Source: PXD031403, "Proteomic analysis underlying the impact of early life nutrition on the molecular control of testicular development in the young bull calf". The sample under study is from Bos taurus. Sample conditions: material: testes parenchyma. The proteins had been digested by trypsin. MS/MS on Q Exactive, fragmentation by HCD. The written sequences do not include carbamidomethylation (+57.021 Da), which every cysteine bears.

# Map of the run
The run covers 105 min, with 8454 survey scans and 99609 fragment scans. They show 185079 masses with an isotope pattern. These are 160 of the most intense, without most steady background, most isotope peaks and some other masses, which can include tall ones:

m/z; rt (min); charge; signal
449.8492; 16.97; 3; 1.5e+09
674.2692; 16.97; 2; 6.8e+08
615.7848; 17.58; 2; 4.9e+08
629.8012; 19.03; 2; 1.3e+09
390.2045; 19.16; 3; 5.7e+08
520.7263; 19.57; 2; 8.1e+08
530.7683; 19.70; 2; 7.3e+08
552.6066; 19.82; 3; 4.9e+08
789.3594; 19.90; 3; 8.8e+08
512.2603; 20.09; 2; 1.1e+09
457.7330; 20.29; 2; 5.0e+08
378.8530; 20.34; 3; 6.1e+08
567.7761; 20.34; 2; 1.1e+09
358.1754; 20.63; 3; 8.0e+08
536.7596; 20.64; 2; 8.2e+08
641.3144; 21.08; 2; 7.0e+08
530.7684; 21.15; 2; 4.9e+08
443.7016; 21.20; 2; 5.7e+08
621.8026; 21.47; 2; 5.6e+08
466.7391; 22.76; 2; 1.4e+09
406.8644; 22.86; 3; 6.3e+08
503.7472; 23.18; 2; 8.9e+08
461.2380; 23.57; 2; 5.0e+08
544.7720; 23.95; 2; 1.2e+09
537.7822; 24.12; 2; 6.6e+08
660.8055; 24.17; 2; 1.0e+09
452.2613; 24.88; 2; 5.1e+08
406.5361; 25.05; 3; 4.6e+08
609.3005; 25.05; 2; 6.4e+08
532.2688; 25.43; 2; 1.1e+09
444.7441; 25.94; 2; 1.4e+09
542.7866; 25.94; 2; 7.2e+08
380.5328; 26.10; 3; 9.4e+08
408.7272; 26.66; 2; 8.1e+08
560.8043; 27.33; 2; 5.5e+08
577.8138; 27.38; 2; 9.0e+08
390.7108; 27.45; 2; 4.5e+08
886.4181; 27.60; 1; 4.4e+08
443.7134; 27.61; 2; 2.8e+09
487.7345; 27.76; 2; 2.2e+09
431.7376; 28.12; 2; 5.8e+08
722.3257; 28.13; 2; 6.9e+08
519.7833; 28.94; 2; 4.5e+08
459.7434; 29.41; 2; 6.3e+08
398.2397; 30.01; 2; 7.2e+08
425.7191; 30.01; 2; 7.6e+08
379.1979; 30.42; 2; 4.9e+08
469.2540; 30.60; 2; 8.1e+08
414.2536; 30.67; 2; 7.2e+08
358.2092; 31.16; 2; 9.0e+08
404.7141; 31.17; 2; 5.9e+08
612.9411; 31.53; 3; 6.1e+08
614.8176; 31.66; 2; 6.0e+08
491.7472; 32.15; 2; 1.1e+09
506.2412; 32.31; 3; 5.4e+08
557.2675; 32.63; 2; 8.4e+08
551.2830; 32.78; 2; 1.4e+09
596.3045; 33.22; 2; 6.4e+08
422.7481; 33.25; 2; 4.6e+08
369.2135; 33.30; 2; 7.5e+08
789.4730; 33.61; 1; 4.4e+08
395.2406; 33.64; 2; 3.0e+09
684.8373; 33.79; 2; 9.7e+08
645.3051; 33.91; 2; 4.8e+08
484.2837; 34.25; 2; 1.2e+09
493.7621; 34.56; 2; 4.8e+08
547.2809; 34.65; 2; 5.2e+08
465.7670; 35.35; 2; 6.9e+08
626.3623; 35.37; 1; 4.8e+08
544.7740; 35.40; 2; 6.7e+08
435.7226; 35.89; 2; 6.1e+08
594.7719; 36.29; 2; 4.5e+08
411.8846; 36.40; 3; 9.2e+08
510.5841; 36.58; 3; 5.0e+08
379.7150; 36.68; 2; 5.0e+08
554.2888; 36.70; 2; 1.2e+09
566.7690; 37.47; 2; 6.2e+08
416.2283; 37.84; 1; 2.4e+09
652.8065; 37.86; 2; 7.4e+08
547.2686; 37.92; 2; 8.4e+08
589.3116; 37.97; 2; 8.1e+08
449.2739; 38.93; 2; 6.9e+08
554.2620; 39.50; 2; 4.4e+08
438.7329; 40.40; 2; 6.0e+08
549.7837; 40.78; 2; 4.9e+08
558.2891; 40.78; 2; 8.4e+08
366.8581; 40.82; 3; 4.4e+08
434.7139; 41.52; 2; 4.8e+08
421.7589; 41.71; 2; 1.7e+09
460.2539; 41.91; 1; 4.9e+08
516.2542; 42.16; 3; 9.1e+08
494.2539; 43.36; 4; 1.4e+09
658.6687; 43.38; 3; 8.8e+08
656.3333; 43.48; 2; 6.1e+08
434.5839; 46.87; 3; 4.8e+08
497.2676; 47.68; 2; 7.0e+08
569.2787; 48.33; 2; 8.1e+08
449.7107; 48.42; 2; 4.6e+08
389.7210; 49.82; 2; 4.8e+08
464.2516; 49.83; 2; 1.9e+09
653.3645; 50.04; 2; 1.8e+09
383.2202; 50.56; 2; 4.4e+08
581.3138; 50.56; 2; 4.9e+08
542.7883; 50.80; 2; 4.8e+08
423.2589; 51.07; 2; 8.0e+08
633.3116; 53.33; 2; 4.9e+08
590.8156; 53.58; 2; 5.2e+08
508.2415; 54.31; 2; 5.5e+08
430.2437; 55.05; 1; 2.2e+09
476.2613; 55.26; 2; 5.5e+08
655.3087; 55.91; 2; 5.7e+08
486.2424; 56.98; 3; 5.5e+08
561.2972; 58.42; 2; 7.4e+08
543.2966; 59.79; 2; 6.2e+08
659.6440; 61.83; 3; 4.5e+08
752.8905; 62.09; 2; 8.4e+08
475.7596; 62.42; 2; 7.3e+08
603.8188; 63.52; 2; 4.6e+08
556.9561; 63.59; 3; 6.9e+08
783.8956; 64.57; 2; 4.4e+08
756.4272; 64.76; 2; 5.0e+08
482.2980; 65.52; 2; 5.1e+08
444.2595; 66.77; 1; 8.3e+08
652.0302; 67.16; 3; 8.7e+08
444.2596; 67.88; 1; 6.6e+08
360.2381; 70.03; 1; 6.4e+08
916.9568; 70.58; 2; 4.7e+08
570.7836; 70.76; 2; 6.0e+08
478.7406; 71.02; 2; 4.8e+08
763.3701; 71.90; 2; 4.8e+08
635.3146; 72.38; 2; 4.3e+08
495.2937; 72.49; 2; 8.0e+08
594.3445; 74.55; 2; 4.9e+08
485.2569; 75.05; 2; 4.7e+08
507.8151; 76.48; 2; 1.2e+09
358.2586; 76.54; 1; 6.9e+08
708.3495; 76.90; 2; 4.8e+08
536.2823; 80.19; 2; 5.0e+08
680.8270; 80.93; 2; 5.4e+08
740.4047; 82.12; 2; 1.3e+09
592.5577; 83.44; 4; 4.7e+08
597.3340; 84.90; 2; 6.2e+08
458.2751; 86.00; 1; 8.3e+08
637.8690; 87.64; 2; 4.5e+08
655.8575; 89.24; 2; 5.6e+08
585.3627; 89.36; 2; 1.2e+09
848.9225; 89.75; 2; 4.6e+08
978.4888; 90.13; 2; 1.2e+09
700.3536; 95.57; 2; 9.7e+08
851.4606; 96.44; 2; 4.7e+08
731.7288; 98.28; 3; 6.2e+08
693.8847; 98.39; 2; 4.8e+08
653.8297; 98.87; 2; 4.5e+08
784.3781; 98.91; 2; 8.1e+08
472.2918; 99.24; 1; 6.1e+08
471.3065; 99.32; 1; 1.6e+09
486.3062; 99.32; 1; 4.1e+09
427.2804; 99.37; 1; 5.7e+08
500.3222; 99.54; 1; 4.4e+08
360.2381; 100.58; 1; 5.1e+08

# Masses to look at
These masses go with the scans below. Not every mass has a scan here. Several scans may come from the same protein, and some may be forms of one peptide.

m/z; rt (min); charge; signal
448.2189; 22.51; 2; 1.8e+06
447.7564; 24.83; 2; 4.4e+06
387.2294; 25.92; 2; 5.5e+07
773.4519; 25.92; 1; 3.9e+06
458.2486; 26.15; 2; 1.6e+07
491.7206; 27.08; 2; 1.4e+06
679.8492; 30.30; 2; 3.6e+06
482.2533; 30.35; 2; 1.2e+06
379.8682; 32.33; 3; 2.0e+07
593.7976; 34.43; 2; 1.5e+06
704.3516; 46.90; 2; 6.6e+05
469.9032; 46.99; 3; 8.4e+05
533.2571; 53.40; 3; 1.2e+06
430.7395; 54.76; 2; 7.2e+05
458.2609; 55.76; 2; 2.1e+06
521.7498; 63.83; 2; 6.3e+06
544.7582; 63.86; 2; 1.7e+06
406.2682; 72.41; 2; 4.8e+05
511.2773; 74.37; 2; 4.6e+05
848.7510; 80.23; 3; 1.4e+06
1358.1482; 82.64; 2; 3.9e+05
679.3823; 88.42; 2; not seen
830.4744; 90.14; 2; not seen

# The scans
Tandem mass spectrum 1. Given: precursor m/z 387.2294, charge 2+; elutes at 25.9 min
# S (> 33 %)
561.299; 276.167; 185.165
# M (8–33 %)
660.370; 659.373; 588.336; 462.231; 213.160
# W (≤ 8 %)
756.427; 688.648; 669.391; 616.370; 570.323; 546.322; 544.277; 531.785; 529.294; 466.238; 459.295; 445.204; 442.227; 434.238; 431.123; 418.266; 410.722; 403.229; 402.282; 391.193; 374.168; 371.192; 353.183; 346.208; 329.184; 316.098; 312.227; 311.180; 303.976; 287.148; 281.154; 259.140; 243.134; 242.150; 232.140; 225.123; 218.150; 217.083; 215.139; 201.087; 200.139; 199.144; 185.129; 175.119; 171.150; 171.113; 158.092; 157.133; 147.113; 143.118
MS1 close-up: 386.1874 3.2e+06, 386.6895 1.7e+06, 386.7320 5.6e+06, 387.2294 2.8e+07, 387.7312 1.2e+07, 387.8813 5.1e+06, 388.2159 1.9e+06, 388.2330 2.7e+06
Best candidate: LVVADTR
Confidence in the match: 95%
Protein: Ubiquitin-like modifier-activating enzyme 1 (UBA1, A3KMV5)
Assignments:
561.299  y5
276.167  y2
185.165  a2
213.160  b2
462.231  y4
660.370  y6
175.119  y1
391.193  y3
259.140  y2-NH3
171.150  internal-VV-CO
544.277  y5-NH3
143.118  internal-VA-CO
158.092  y1-NH3
374.168  y3-NH3
199.144  internal-VV
171.113  internal-VA
281.154  y5²⁺
445.204  y4-NH3
312.227  b3
217.083  internal-DT

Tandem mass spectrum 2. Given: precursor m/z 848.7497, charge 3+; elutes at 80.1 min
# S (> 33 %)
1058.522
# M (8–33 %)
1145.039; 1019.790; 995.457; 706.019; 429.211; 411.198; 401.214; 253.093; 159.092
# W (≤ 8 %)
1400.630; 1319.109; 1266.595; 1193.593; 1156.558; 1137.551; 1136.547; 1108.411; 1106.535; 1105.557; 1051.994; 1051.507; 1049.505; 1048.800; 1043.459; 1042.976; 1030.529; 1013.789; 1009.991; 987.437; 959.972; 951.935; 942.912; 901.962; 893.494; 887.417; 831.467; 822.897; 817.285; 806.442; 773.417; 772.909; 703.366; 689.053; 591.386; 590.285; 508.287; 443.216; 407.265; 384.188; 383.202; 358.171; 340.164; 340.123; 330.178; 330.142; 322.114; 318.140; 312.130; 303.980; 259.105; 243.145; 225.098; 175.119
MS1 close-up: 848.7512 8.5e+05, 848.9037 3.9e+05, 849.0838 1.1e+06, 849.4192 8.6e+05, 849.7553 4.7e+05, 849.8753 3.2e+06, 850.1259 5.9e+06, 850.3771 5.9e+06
Best candidate: ASGGGVPTDEEQATGLEREVMLAAR
Confidence in the match: 90%
Protein: Cytochrome c oxidase subunit 5B, mitochondrial (COX5B, P00428)
Assignments:
1058.522  y19²⁺
401.214  a6
411.198  b6-H2O
429.211  b6
901.962  y16²⁺
330.142  b5
1193.593  y23²⁺
358.171  internal-QATG
1049.505  y19-H2O²⁺
312.130  b5-H2O
1009.991  y18²⁺
175.119  y1
259.105  internal-SGGG
1136.547  y21²⁺
773.417  y14²⁺ M+1
772.909  y14²⁺
1156.558  y22-NH3²⁺

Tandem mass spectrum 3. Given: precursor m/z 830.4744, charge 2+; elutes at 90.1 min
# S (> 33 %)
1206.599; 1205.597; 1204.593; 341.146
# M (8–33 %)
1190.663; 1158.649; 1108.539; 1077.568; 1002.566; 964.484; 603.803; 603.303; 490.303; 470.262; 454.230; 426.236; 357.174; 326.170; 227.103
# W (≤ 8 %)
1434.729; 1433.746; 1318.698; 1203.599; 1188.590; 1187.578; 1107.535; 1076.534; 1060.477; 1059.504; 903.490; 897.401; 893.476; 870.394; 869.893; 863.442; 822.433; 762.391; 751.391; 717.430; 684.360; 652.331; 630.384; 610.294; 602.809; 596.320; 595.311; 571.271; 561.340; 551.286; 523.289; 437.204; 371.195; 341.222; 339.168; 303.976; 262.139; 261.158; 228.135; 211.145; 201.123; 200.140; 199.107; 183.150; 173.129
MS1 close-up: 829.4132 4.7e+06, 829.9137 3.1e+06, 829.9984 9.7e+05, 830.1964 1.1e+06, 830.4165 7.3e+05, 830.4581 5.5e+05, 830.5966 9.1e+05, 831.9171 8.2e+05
Best candidate: TVTSLGVVADGVAPVFK
Confidence in the match: 90%
Protein: WW domain-binding protein 4 (WBP4, A0A3Q1MGA6)
Assignments:
490.303  y4
1002.566  y10
1158.649  y12
903.490  y9
561.340  y5
173.129  a2
201.123  b2
371.195  b4-H2O
717.430  y7
Likely also present: ELNLILTTGGTGFAPR, charge 2, m/z 830.46; its peaks: b3 357.174, b4 470.262, y8 762.391, y9 863.442, y10 964.484, y11 1077.568

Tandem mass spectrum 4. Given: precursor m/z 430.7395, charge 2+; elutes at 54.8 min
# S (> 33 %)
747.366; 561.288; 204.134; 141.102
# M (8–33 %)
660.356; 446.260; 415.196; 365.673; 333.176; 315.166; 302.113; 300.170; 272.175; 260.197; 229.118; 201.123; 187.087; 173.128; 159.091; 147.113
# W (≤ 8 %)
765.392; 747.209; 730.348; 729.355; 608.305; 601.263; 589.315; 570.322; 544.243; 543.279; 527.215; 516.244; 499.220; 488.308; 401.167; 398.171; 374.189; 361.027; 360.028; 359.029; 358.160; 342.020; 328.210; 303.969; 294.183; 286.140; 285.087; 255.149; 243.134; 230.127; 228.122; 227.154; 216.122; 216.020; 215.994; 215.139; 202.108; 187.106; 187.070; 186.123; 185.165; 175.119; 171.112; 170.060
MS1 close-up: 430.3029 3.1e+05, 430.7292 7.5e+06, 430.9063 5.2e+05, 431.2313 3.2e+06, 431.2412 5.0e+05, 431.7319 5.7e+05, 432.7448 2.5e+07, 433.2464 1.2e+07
Best candidate: SLGDLDLK
Confidence in the match: 70%
Close rivals: VSEVLEGK [10%]
The evidence is split between these peptides.
Protein: Protein phosphatase Mn(2+)-dependent 1K (PPM1K, Q2PC20), if the peptide is right
Assignments (top candidate):
173.128  a2
660.356  y6
260.197  y2
201.123  b2
147.113  y1
488.308  y4

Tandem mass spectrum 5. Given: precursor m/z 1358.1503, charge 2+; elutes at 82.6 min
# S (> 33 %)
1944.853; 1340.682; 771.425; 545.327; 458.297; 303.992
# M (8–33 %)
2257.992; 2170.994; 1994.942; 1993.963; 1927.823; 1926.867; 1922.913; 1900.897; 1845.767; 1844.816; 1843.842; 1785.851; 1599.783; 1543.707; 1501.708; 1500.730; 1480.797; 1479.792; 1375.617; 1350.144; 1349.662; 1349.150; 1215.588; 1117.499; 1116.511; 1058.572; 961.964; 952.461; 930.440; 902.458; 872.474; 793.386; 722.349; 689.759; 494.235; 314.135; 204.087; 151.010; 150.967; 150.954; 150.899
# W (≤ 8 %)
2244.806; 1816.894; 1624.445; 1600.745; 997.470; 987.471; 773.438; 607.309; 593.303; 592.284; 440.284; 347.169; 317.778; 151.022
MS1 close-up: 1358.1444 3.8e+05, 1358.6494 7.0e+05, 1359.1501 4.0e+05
Best candidate: AFQFVEAHGEVCPANWTPESPTIK
Confidence in the match: 99%
Protein: Thioredoxin-dependent peroxide reductase, mitochondrial (PRDX3, P35705)
Assignments:
771.425  y7
458.297  y4
1340.682  y12
545.327  y5
1944.853  b17
1349.662  prec-H2O²⁺ M+1
1785.851  y16
930.440  b8
1375.617  b12
1215.588  b11
872.474  y8
1927.823  b17-NH3
1500.730  y13
1116.511  b10
1922.913  y17
1926.867  b17-H2O
1349.150  prec-H2O²⁺
1843.842  b16
793.386  b7
494.235  b4
1599.783  y14
961.964  y17²⁺
902.458  a8
722.349  b6
1993.963  y18
2170.994  b19
2257.992  b20
1058.572  y9
1543.707  b14
314.135  internal-PES
997.470  y18²⁺
593.303  b5
987.471  b9
347.169  b3
440.284  y4-H2O

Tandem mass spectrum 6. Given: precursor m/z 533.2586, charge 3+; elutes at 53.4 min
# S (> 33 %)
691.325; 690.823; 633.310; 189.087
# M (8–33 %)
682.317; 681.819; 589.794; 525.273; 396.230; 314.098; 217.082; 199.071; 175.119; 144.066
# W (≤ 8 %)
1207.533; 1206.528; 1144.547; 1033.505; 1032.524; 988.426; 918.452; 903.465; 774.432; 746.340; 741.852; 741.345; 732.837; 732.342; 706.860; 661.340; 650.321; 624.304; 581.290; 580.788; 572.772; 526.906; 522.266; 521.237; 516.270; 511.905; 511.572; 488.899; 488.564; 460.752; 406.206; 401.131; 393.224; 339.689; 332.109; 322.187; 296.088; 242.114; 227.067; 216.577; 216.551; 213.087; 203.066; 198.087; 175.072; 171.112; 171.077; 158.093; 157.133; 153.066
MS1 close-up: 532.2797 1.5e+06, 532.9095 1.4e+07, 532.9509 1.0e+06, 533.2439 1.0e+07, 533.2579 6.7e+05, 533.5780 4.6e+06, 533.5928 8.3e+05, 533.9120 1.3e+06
Best candidate: LGAPDPEFDLHGSSR
Confidence in the match: 90%
Protein: BLOC-1-related complex subunit 6 (BORCS6, Q3SX20)
Assignments:
175.119  y1
572.772  y10²⁺
171.112  b2
406.206  y4
158.093  y1-NH3
1144.547  y10
918.452  y8

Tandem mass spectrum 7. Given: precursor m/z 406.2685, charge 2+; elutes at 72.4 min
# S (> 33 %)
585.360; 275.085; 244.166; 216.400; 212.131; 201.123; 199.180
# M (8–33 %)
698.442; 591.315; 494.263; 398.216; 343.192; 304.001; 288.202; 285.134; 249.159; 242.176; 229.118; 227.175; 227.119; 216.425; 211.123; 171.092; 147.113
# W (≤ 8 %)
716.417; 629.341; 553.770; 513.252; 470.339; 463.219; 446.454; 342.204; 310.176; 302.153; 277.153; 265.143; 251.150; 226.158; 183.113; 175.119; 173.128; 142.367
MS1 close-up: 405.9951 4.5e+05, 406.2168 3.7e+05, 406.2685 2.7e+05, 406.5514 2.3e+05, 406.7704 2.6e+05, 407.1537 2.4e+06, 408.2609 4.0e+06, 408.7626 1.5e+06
Best candidate: IIDLLPK
Confidence in the match: 45%
Close rivals: ILDLLPK [45%]; LLDLLPK [5%]
I/L variants: identical fragment masses.
Protein: Protein phosphatase Mn(2+)-dependent 1K (PPM1K, Q2PC20) (or a close relative)
Assignments (top candidate):
244.166  y2
199.180  a2
585.360  y5
147.113  y1
698.442  y6
227.175  b2
342.204  b3
470.339  y4

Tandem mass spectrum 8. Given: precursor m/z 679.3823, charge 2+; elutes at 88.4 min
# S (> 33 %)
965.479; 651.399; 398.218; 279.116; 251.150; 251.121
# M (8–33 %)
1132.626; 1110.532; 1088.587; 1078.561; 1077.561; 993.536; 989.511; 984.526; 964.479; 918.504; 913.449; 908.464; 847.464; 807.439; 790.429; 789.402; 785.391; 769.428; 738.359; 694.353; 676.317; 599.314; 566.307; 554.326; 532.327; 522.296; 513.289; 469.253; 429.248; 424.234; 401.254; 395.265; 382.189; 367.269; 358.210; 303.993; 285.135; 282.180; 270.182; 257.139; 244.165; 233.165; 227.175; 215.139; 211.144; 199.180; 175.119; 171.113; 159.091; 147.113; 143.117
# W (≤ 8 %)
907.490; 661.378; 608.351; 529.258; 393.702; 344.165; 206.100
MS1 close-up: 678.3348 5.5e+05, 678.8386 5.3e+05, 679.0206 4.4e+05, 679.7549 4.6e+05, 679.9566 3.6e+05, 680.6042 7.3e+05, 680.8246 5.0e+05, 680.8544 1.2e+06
Best candidate: GIVVSILDDGIEK
Confidence in the match: 90%
Protein: Furin (FURIN, Q28193)
Assignments:
989.511  y9
270.182  b3
171.113  b2
147.113  y1
789.402  y7
143.117  a2
676.317  y6
1088.587  y10
Likely also present: IMHFPTWVDLKGEDSVPDTVHHVVVPVNPK, charge 5, m/z 679.36; its peaks: y2 244.165, y3 358.210, b3 382.189, b4 529.258, y5 554.326

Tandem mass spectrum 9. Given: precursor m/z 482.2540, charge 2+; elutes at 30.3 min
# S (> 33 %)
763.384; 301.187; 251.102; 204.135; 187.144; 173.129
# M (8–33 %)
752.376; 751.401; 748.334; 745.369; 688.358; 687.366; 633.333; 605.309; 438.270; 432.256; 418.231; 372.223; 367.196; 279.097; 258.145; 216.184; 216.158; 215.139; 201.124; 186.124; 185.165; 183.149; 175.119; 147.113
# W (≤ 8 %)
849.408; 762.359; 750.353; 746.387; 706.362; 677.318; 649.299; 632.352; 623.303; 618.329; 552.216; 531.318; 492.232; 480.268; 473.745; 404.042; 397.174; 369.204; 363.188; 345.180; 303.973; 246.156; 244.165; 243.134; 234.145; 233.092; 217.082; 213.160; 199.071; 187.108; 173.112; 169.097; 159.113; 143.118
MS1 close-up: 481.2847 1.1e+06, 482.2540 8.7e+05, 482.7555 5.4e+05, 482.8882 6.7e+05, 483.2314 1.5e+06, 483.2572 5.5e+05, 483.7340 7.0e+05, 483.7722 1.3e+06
Best candidate: SLGTLEESK
Confidence in the match: 99%
Protein: WW domain-binding protein 4 (WBP4, A0A3Q1MGA6)
Assignments:
173.129  a2
763.384  y7
201.124  b2
147.113  y1
258.145  b3
745.369  y7-H2O
688.358  y6-H2O
605.309  y5
706.362  y6
492.232  y4
234.145  y2
473.745  prec-NH3²⁺
345.180  y3-H2O
363.188  y3

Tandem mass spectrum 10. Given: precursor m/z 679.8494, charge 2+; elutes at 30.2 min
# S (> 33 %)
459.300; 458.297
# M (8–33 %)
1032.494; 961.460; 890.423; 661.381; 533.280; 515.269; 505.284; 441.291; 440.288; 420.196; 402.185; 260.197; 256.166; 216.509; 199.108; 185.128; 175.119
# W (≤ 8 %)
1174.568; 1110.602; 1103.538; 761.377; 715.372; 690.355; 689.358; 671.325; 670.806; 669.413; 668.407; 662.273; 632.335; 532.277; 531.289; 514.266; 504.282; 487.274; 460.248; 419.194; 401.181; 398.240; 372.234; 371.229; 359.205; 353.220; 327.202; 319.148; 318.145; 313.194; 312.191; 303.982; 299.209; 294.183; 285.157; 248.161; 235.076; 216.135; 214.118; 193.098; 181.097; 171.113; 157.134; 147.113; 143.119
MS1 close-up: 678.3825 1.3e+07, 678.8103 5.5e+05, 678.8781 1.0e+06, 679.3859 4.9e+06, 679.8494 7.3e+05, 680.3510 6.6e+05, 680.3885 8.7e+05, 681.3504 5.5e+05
Best candidate: LAAAAAEETATSPR
Confidence in the match: 99%
Protein: C11H9ORF142 protein (PAXX, A6QQL6)
Assignments:
961.460  y9
1032.494  y10
890.423  y8
256.166  b3
185.128  b2
175.119  y1
632.335  y6
761.377  y7
514.266  y5-NH3
327.202  b4
1103.538  y11
1174.568  y12
285.157  internal-AAAA
214.118  internal-AAA
359.205  y3
398.240  b5
157.134  a2
531.289  y5
299.209  a4
460.248  y4

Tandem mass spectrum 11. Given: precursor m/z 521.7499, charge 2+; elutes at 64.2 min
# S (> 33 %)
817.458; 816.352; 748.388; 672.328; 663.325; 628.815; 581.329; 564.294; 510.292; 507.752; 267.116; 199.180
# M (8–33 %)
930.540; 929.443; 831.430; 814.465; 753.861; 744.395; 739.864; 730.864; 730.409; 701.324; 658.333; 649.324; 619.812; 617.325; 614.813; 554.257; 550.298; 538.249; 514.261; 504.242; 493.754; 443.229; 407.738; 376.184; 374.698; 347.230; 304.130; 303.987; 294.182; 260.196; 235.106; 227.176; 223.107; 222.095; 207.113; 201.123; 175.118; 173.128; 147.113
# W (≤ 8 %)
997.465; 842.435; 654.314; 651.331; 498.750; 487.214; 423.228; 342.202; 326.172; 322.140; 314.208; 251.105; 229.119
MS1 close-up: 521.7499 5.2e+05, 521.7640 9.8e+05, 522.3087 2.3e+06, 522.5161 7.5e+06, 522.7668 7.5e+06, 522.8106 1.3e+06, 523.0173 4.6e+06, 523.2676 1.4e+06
Best candidate: MYPIDFEK
Confidence in the match: 90%
Protein: Ubiquitin-like modifier-activating enzyme 1 (UBA1, A3KMV5)
Assignments:
267.116  a2
748.388  y6
147.113  y1
374.698  y6²⁺
538.249  y4
326.172  y5²⁺
651.331  y5
423.228  y3
Likely also present: LLDFSYER, charge 2, m/z 521.76; its peaks: y1 175.118, b2 227.176, b3 342.202, y4 554.257, y5 701.324, y6 816.352, y7 929.443

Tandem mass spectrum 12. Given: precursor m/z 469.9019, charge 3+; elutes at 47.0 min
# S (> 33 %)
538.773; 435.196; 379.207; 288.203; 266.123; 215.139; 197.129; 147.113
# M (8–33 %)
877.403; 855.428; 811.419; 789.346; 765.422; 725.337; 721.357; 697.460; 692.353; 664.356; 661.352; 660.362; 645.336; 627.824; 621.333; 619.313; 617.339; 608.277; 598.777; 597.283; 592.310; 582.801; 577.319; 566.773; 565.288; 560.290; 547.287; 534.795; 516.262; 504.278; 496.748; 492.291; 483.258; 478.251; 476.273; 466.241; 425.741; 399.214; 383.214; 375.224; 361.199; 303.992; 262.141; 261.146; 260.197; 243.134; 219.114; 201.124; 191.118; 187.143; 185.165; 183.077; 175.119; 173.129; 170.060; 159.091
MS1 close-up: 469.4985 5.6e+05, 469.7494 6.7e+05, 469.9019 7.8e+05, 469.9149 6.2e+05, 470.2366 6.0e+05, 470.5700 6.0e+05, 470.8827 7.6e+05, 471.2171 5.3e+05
Best candidate: TVHQMFSTTLDK
Confidence in the match: 99%
Protein: Long-chain-fatty-acid--CoA ligase ACSBG1 (ACSBG1, Q2KHW5)
Assignments:
147.113  y1
664.356  y6
597.283  b5
262.141  y2
466.241  b4
560.290  y5-NH3
201.124  b2
577.319  y5
375.224  y3
173.129  a2
811.419  y7
476.273  y4

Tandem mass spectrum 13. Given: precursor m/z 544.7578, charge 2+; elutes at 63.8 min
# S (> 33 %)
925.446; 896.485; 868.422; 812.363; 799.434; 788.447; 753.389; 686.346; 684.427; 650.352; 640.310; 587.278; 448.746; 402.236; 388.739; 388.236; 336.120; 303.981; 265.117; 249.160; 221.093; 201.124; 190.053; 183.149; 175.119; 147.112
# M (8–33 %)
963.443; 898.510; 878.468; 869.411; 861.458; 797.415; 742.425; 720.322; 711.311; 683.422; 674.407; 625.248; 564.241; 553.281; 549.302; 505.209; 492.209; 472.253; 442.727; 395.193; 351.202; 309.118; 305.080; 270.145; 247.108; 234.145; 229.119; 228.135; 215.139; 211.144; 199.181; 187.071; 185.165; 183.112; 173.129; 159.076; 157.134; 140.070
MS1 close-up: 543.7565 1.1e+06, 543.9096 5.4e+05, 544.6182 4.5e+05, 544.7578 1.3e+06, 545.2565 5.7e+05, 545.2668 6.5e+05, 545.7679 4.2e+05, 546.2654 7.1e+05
Best candidate: YGDLSAMGFK
Confidence in the match: 99%
Protein: Long-chain-fatty-acid--CoA ligase ACSBG1 (ACSBG1, Q2KHW5)
Assignments:
925.446  y9
640.310  y6
336.120  b3
868.422  y8
147.112  y1
753.389  y7
221.093  b2
553.281  y5
351.202  y3
Likely also present: EYFTFPASK, charge 2, m/z 545.27; its peaks: y2 234.145, y4 402.236, y5 549.302, y6 650.352, y7 797.415

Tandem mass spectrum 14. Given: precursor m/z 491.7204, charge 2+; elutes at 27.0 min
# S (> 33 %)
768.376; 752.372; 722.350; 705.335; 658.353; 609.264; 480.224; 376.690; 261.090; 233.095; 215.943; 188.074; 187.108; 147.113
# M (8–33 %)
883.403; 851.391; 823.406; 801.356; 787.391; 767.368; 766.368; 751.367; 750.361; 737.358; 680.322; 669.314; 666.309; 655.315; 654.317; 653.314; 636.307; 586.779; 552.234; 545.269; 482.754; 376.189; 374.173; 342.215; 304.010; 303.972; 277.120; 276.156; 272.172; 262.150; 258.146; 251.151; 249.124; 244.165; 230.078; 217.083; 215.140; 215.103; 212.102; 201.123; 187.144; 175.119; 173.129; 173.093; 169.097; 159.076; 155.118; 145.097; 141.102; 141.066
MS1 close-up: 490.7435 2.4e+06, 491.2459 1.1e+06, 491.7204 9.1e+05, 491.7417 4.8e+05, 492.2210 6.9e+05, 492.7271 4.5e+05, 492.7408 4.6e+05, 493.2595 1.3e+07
Best candidate: MELEAM(+15.99)SR
Confidence in the match: 99%
Protein: Dolichyl-diphosphooligosaccharide--protein glycosyltransferase subunit TMEM258 (TMEM258, Q32P84)
Assignments:
722.350  y6
261.090  b2
233.095  a2
658.353  y6-CH4SO
609.264  y5
480.224  y4
787.391  y7-CH4SO
545.269  y5-CH4SO
851.391  y7
175.119  y1
262.150  y2
374.173  b3

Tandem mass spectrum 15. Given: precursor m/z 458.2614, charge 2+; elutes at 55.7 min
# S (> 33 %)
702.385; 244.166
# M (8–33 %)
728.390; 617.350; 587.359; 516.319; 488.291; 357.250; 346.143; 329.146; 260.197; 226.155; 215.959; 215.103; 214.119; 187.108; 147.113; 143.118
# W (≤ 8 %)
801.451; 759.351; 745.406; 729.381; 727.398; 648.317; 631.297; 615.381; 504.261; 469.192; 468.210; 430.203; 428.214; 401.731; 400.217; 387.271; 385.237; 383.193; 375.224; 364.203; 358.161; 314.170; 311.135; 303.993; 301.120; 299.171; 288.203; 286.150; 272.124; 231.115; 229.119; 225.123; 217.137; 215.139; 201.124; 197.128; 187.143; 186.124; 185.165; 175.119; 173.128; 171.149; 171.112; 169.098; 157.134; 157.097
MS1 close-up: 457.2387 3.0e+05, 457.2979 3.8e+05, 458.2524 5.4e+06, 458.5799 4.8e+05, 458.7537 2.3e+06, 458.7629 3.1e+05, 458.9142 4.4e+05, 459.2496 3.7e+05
Best candidate: GLQLEDLK
Confidence in the match: 99%
Protein: NF-kappa-B essential modulator (IKBKG, Q95KU9)
Assignments:
143.118  a2
147.113  y1
617.350  y5
260.197  y2
728.390  y6-NH3
745.406  y6
171.112  b2
364.203  y6-H2O²⁺
727.398  y6-H2O
504.261  y4
375.224  y3
299.171  b3
Likely also present: GGVDVMLPK, charge 2, m/z 458.25; its peaks: b3 214.119, y2 244.166, b4 329.146, y3 357.250, b5 428.214, y4 488.291, y5 587.359, y6 702.385, y7 801.451

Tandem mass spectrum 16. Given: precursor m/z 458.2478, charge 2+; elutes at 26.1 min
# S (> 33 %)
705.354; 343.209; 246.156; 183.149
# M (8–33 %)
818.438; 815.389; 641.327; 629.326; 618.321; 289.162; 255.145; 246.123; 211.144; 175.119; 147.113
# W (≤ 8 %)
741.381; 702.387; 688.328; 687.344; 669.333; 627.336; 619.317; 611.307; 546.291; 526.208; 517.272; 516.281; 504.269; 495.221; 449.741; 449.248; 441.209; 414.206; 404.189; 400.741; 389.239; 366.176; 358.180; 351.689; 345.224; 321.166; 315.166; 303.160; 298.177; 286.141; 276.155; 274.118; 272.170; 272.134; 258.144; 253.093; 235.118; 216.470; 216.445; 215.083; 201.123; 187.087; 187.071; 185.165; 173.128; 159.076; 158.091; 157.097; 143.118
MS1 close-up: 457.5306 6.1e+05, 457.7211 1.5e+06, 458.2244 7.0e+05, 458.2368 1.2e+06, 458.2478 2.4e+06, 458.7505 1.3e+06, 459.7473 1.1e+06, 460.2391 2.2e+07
Best candidate: PISTLDNR
Confidence in the match: 99%
Protein: DnaJ homolog subfamily A member 1 (DNAJA1, Q5E954)
Assignments:
705.354  y6
183.149  a2
289.162  y2
818.438  y7
175.119  y1
211.144  b2
618.321  y5
517.272  y4
449.741  prec-NH3²⁺
272.134  y2-NH3
158.091  y1-NH3
688.328  y6-NH3
449.248  prec-H2O²⁺
298.177  b3
404.189  y3
201.123  internal-IS
687.344  y6-H2O
741.381  b7
173.128  internal-IS-CO
627.336  b6

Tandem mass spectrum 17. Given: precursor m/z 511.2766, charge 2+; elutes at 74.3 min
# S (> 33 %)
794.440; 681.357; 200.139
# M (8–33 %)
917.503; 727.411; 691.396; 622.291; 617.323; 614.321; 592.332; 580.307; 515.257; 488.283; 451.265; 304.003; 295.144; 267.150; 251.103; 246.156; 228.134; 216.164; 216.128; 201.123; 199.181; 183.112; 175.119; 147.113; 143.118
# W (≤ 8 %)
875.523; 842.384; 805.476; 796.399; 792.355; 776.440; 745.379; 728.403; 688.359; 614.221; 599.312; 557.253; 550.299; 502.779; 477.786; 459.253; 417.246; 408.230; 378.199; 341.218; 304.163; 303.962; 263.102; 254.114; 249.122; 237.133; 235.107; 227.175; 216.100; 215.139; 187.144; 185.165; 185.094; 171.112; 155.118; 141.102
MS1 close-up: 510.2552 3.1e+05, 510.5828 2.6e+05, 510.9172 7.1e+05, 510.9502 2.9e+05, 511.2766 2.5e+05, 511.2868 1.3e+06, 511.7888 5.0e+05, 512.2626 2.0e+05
Best candidate: FFLVGPDAR
Confidence in the match: 99%
Protein: Sarcosine dehydrogenase (SARDH, E1BB28)
Assignments:
295.144  b2
267.150  a2
515.257  y5
727.411  y7
614.321  y6
175.119  y1
246.156  y2
408.230  b3
Likely also present: VGGHAAEYGAEALER, charge 3, m/z 510.58; its peaks: y2 304.163, y3 417.246, y4 488.283, y5 617.323, b7 622.291, y6 688.359, b9 842.384

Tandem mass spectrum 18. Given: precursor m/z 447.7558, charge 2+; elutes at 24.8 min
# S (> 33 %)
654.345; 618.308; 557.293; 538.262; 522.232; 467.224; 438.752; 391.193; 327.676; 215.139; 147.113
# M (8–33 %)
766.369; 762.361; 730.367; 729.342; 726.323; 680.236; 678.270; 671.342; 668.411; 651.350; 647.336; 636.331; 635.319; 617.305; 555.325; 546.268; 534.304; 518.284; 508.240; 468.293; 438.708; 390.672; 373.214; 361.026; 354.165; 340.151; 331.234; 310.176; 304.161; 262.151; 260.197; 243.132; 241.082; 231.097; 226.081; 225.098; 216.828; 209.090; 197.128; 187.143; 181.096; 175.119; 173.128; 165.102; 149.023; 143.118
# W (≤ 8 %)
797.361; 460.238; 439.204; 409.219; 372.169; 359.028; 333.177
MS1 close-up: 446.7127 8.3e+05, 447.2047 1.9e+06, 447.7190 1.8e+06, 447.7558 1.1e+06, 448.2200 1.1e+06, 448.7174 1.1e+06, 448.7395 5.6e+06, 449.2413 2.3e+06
Best candidate: EPLSHALK
Confidence in the match: 99%
Protein: Long-chain-fatty-acid--CoA ligase ACSBG1 (ACSBG1, Q2KHW5)
Assignments:
147.113  y1
438.752  prec-H2O²⁺
635.319  b6
555.325  y5
617.305  b6-H2O
209.090  b2-H2O
668.411  y6
546.268  b5-H2O
468.293  y4
331.234  y3
260.197  y2
Likely also present: QDLAYER, charge 2, m/z 447.72; its peaks: y1 175.119, y2 304.161, y3 467.224, y4 538.262, y5 651.350, y6 766.369

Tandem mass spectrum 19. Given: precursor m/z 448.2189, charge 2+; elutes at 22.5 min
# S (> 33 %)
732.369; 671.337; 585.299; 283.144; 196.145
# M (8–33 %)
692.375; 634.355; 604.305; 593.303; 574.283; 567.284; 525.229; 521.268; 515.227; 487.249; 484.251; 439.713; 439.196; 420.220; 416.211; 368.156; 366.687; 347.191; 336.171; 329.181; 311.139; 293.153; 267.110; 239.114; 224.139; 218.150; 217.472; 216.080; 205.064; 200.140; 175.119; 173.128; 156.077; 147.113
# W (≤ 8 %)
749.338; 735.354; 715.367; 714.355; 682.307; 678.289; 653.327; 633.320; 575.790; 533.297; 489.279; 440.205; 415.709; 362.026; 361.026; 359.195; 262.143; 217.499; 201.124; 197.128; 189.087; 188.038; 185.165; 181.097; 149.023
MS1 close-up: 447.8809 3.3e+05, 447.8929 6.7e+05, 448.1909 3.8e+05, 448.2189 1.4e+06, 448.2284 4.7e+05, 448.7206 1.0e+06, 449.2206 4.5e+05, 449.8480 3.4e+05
Best candidate: YFTHEAK
Confidence in the match: 99%
Protein: Cell adhesion molecule 1 (CADM1, A0AAA9SW30)
Assignments:
585.299  y5
283.144  a2
732.369  y6
147.113  y1
368.156  internal-THE
439.196  internal-THEA
484.251  y4
218.150  y2
366.687  y6²⁺
347.191  y3
329.181  y3-H2O
311.139  b2
515.227  internal-FTHE
567.284  y5-H2O
200.140  y2-H2O
293.153  y5²⁺
678.289  b5
714.355  y6-H2O
201.124  y2-NH3

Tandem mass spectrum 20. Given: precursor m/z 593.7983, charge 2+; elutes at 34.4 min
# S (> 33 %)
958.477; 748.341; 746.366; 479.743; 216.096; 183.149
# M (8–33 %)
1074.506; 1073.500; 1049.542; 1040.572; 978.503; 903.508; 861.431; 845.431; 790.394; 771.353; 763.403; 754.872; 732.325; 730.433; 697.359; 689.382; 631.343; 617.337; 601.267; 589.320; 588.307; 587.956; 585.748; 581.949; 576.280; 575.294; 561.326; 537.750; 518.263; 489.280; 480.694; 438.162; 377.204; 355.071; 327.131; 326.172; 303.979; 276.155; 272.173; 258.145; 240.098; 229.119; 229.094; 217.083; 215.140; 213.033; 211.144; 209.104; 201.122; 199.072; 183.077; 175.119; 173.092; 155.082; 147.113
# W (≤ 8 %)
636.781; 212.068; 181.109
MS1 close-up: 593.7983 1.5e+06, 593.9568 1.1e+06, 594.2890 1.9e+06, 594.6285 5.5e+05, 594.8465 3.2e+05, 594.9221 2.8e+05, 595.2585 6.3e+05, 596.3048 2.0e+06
Best candidate: IDPICSQTPR
Confidence in the match: 99%
Protein: Long-chain-fatty-acid--CoA ligase ACSBG1 (ACSBG1, Q2KHW5)
Assignments:
748.341  y6
479.743  y8²⁺
958.477  y8
588.307  y5
175.119  y1
861.431  y7
201.122  a2
272.173  y2
229.119  b2
326.172  b3
1074.506  y9 M+1
1073.500  y9
Likely also present: EAADSEHHTLQALTEK, charge 3, m/z 593.96; its peaks: y1 147.113, y2 276.155, y3 377.204, y5 561.326, y6 689.382, y9 1040.572

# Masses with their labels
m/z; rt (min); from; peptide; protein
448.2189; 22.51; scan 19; YFTHEAK; CADM1
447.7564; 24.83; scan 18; EPLSHALK; ACSBG1
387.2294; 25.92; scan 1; LVVADTR; UBA1
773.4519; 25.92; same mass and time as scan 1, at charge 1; LVVADTR; UBA1
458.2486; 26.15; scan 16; PISTLDNR; DNAJA1
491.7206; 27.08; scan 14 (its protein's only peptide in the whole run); MELEAM(+15.99)SR; TMEM258 (rests on one peptide)
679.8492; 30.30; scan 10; LAAAAAEETATSPR; PAXX
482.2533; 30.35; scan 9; SLGTLEESK; WBP4
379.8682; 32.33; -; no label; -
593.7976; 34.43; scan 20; IDPICSQTPR; ACSBG1
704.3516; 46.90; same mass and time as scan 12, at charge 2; TVHQMFSTTLDK; ACSBG1
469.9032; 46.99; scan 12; TVHQMFSTTLDK; ACSBG1
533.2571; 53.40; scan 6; LGAPDPEFDLHGSSR; BORCS6
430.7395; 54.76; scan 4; SLGDLDLK (uncertain); PPM1K, if the peptide is right
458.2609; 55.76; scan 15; GLQLEDLK; IKBKG
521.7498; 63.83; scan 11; MYPIDFEK; UBA1
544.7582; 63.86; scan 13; YGDLSAMGFK; ACSBG1
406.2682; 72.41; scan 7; IIDLLPK (I or L uncertain); PPM1K (or a close relative)
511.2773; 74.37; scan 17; FFLVGPDAR; SARDH
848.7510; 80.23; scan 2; ASGGGVPTDEEQATGLEREVMLAAR; COX5B
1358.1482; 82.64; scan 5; AFQFVEAHGEVCPANWTPESPTIK; PRDX3
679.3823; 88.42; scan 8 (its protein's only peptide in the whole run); GIVVSILDDGIEK; FURIN (rests on one peptide)
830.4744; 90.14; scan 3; TVTSLGVVADGVAPVFK; WBP4

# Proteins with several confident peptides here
- Scans 1 and 11: 2 peptides of Ubiquitin-like modifier-activating enzyme 1 (UBA1, A3KMV5). These scans cover residues 186-192 and 844-851 of its 1058 residues.
- Scans 3 and 9: 2 peptides of WW domain-binding protein 4 (WBP4, A0A3Q1MGA6). These scans cover residues 210-218 and 360-376 of its 408 residues.
- Scans 12, 13, 18 and 20: 4 peptides of Long-chain-fatty-acid--CoA ligase ACSBG1 (ACSBG1, Q2KHW5). These scans cover residues 38-45 and 77-108 of its 726 residues.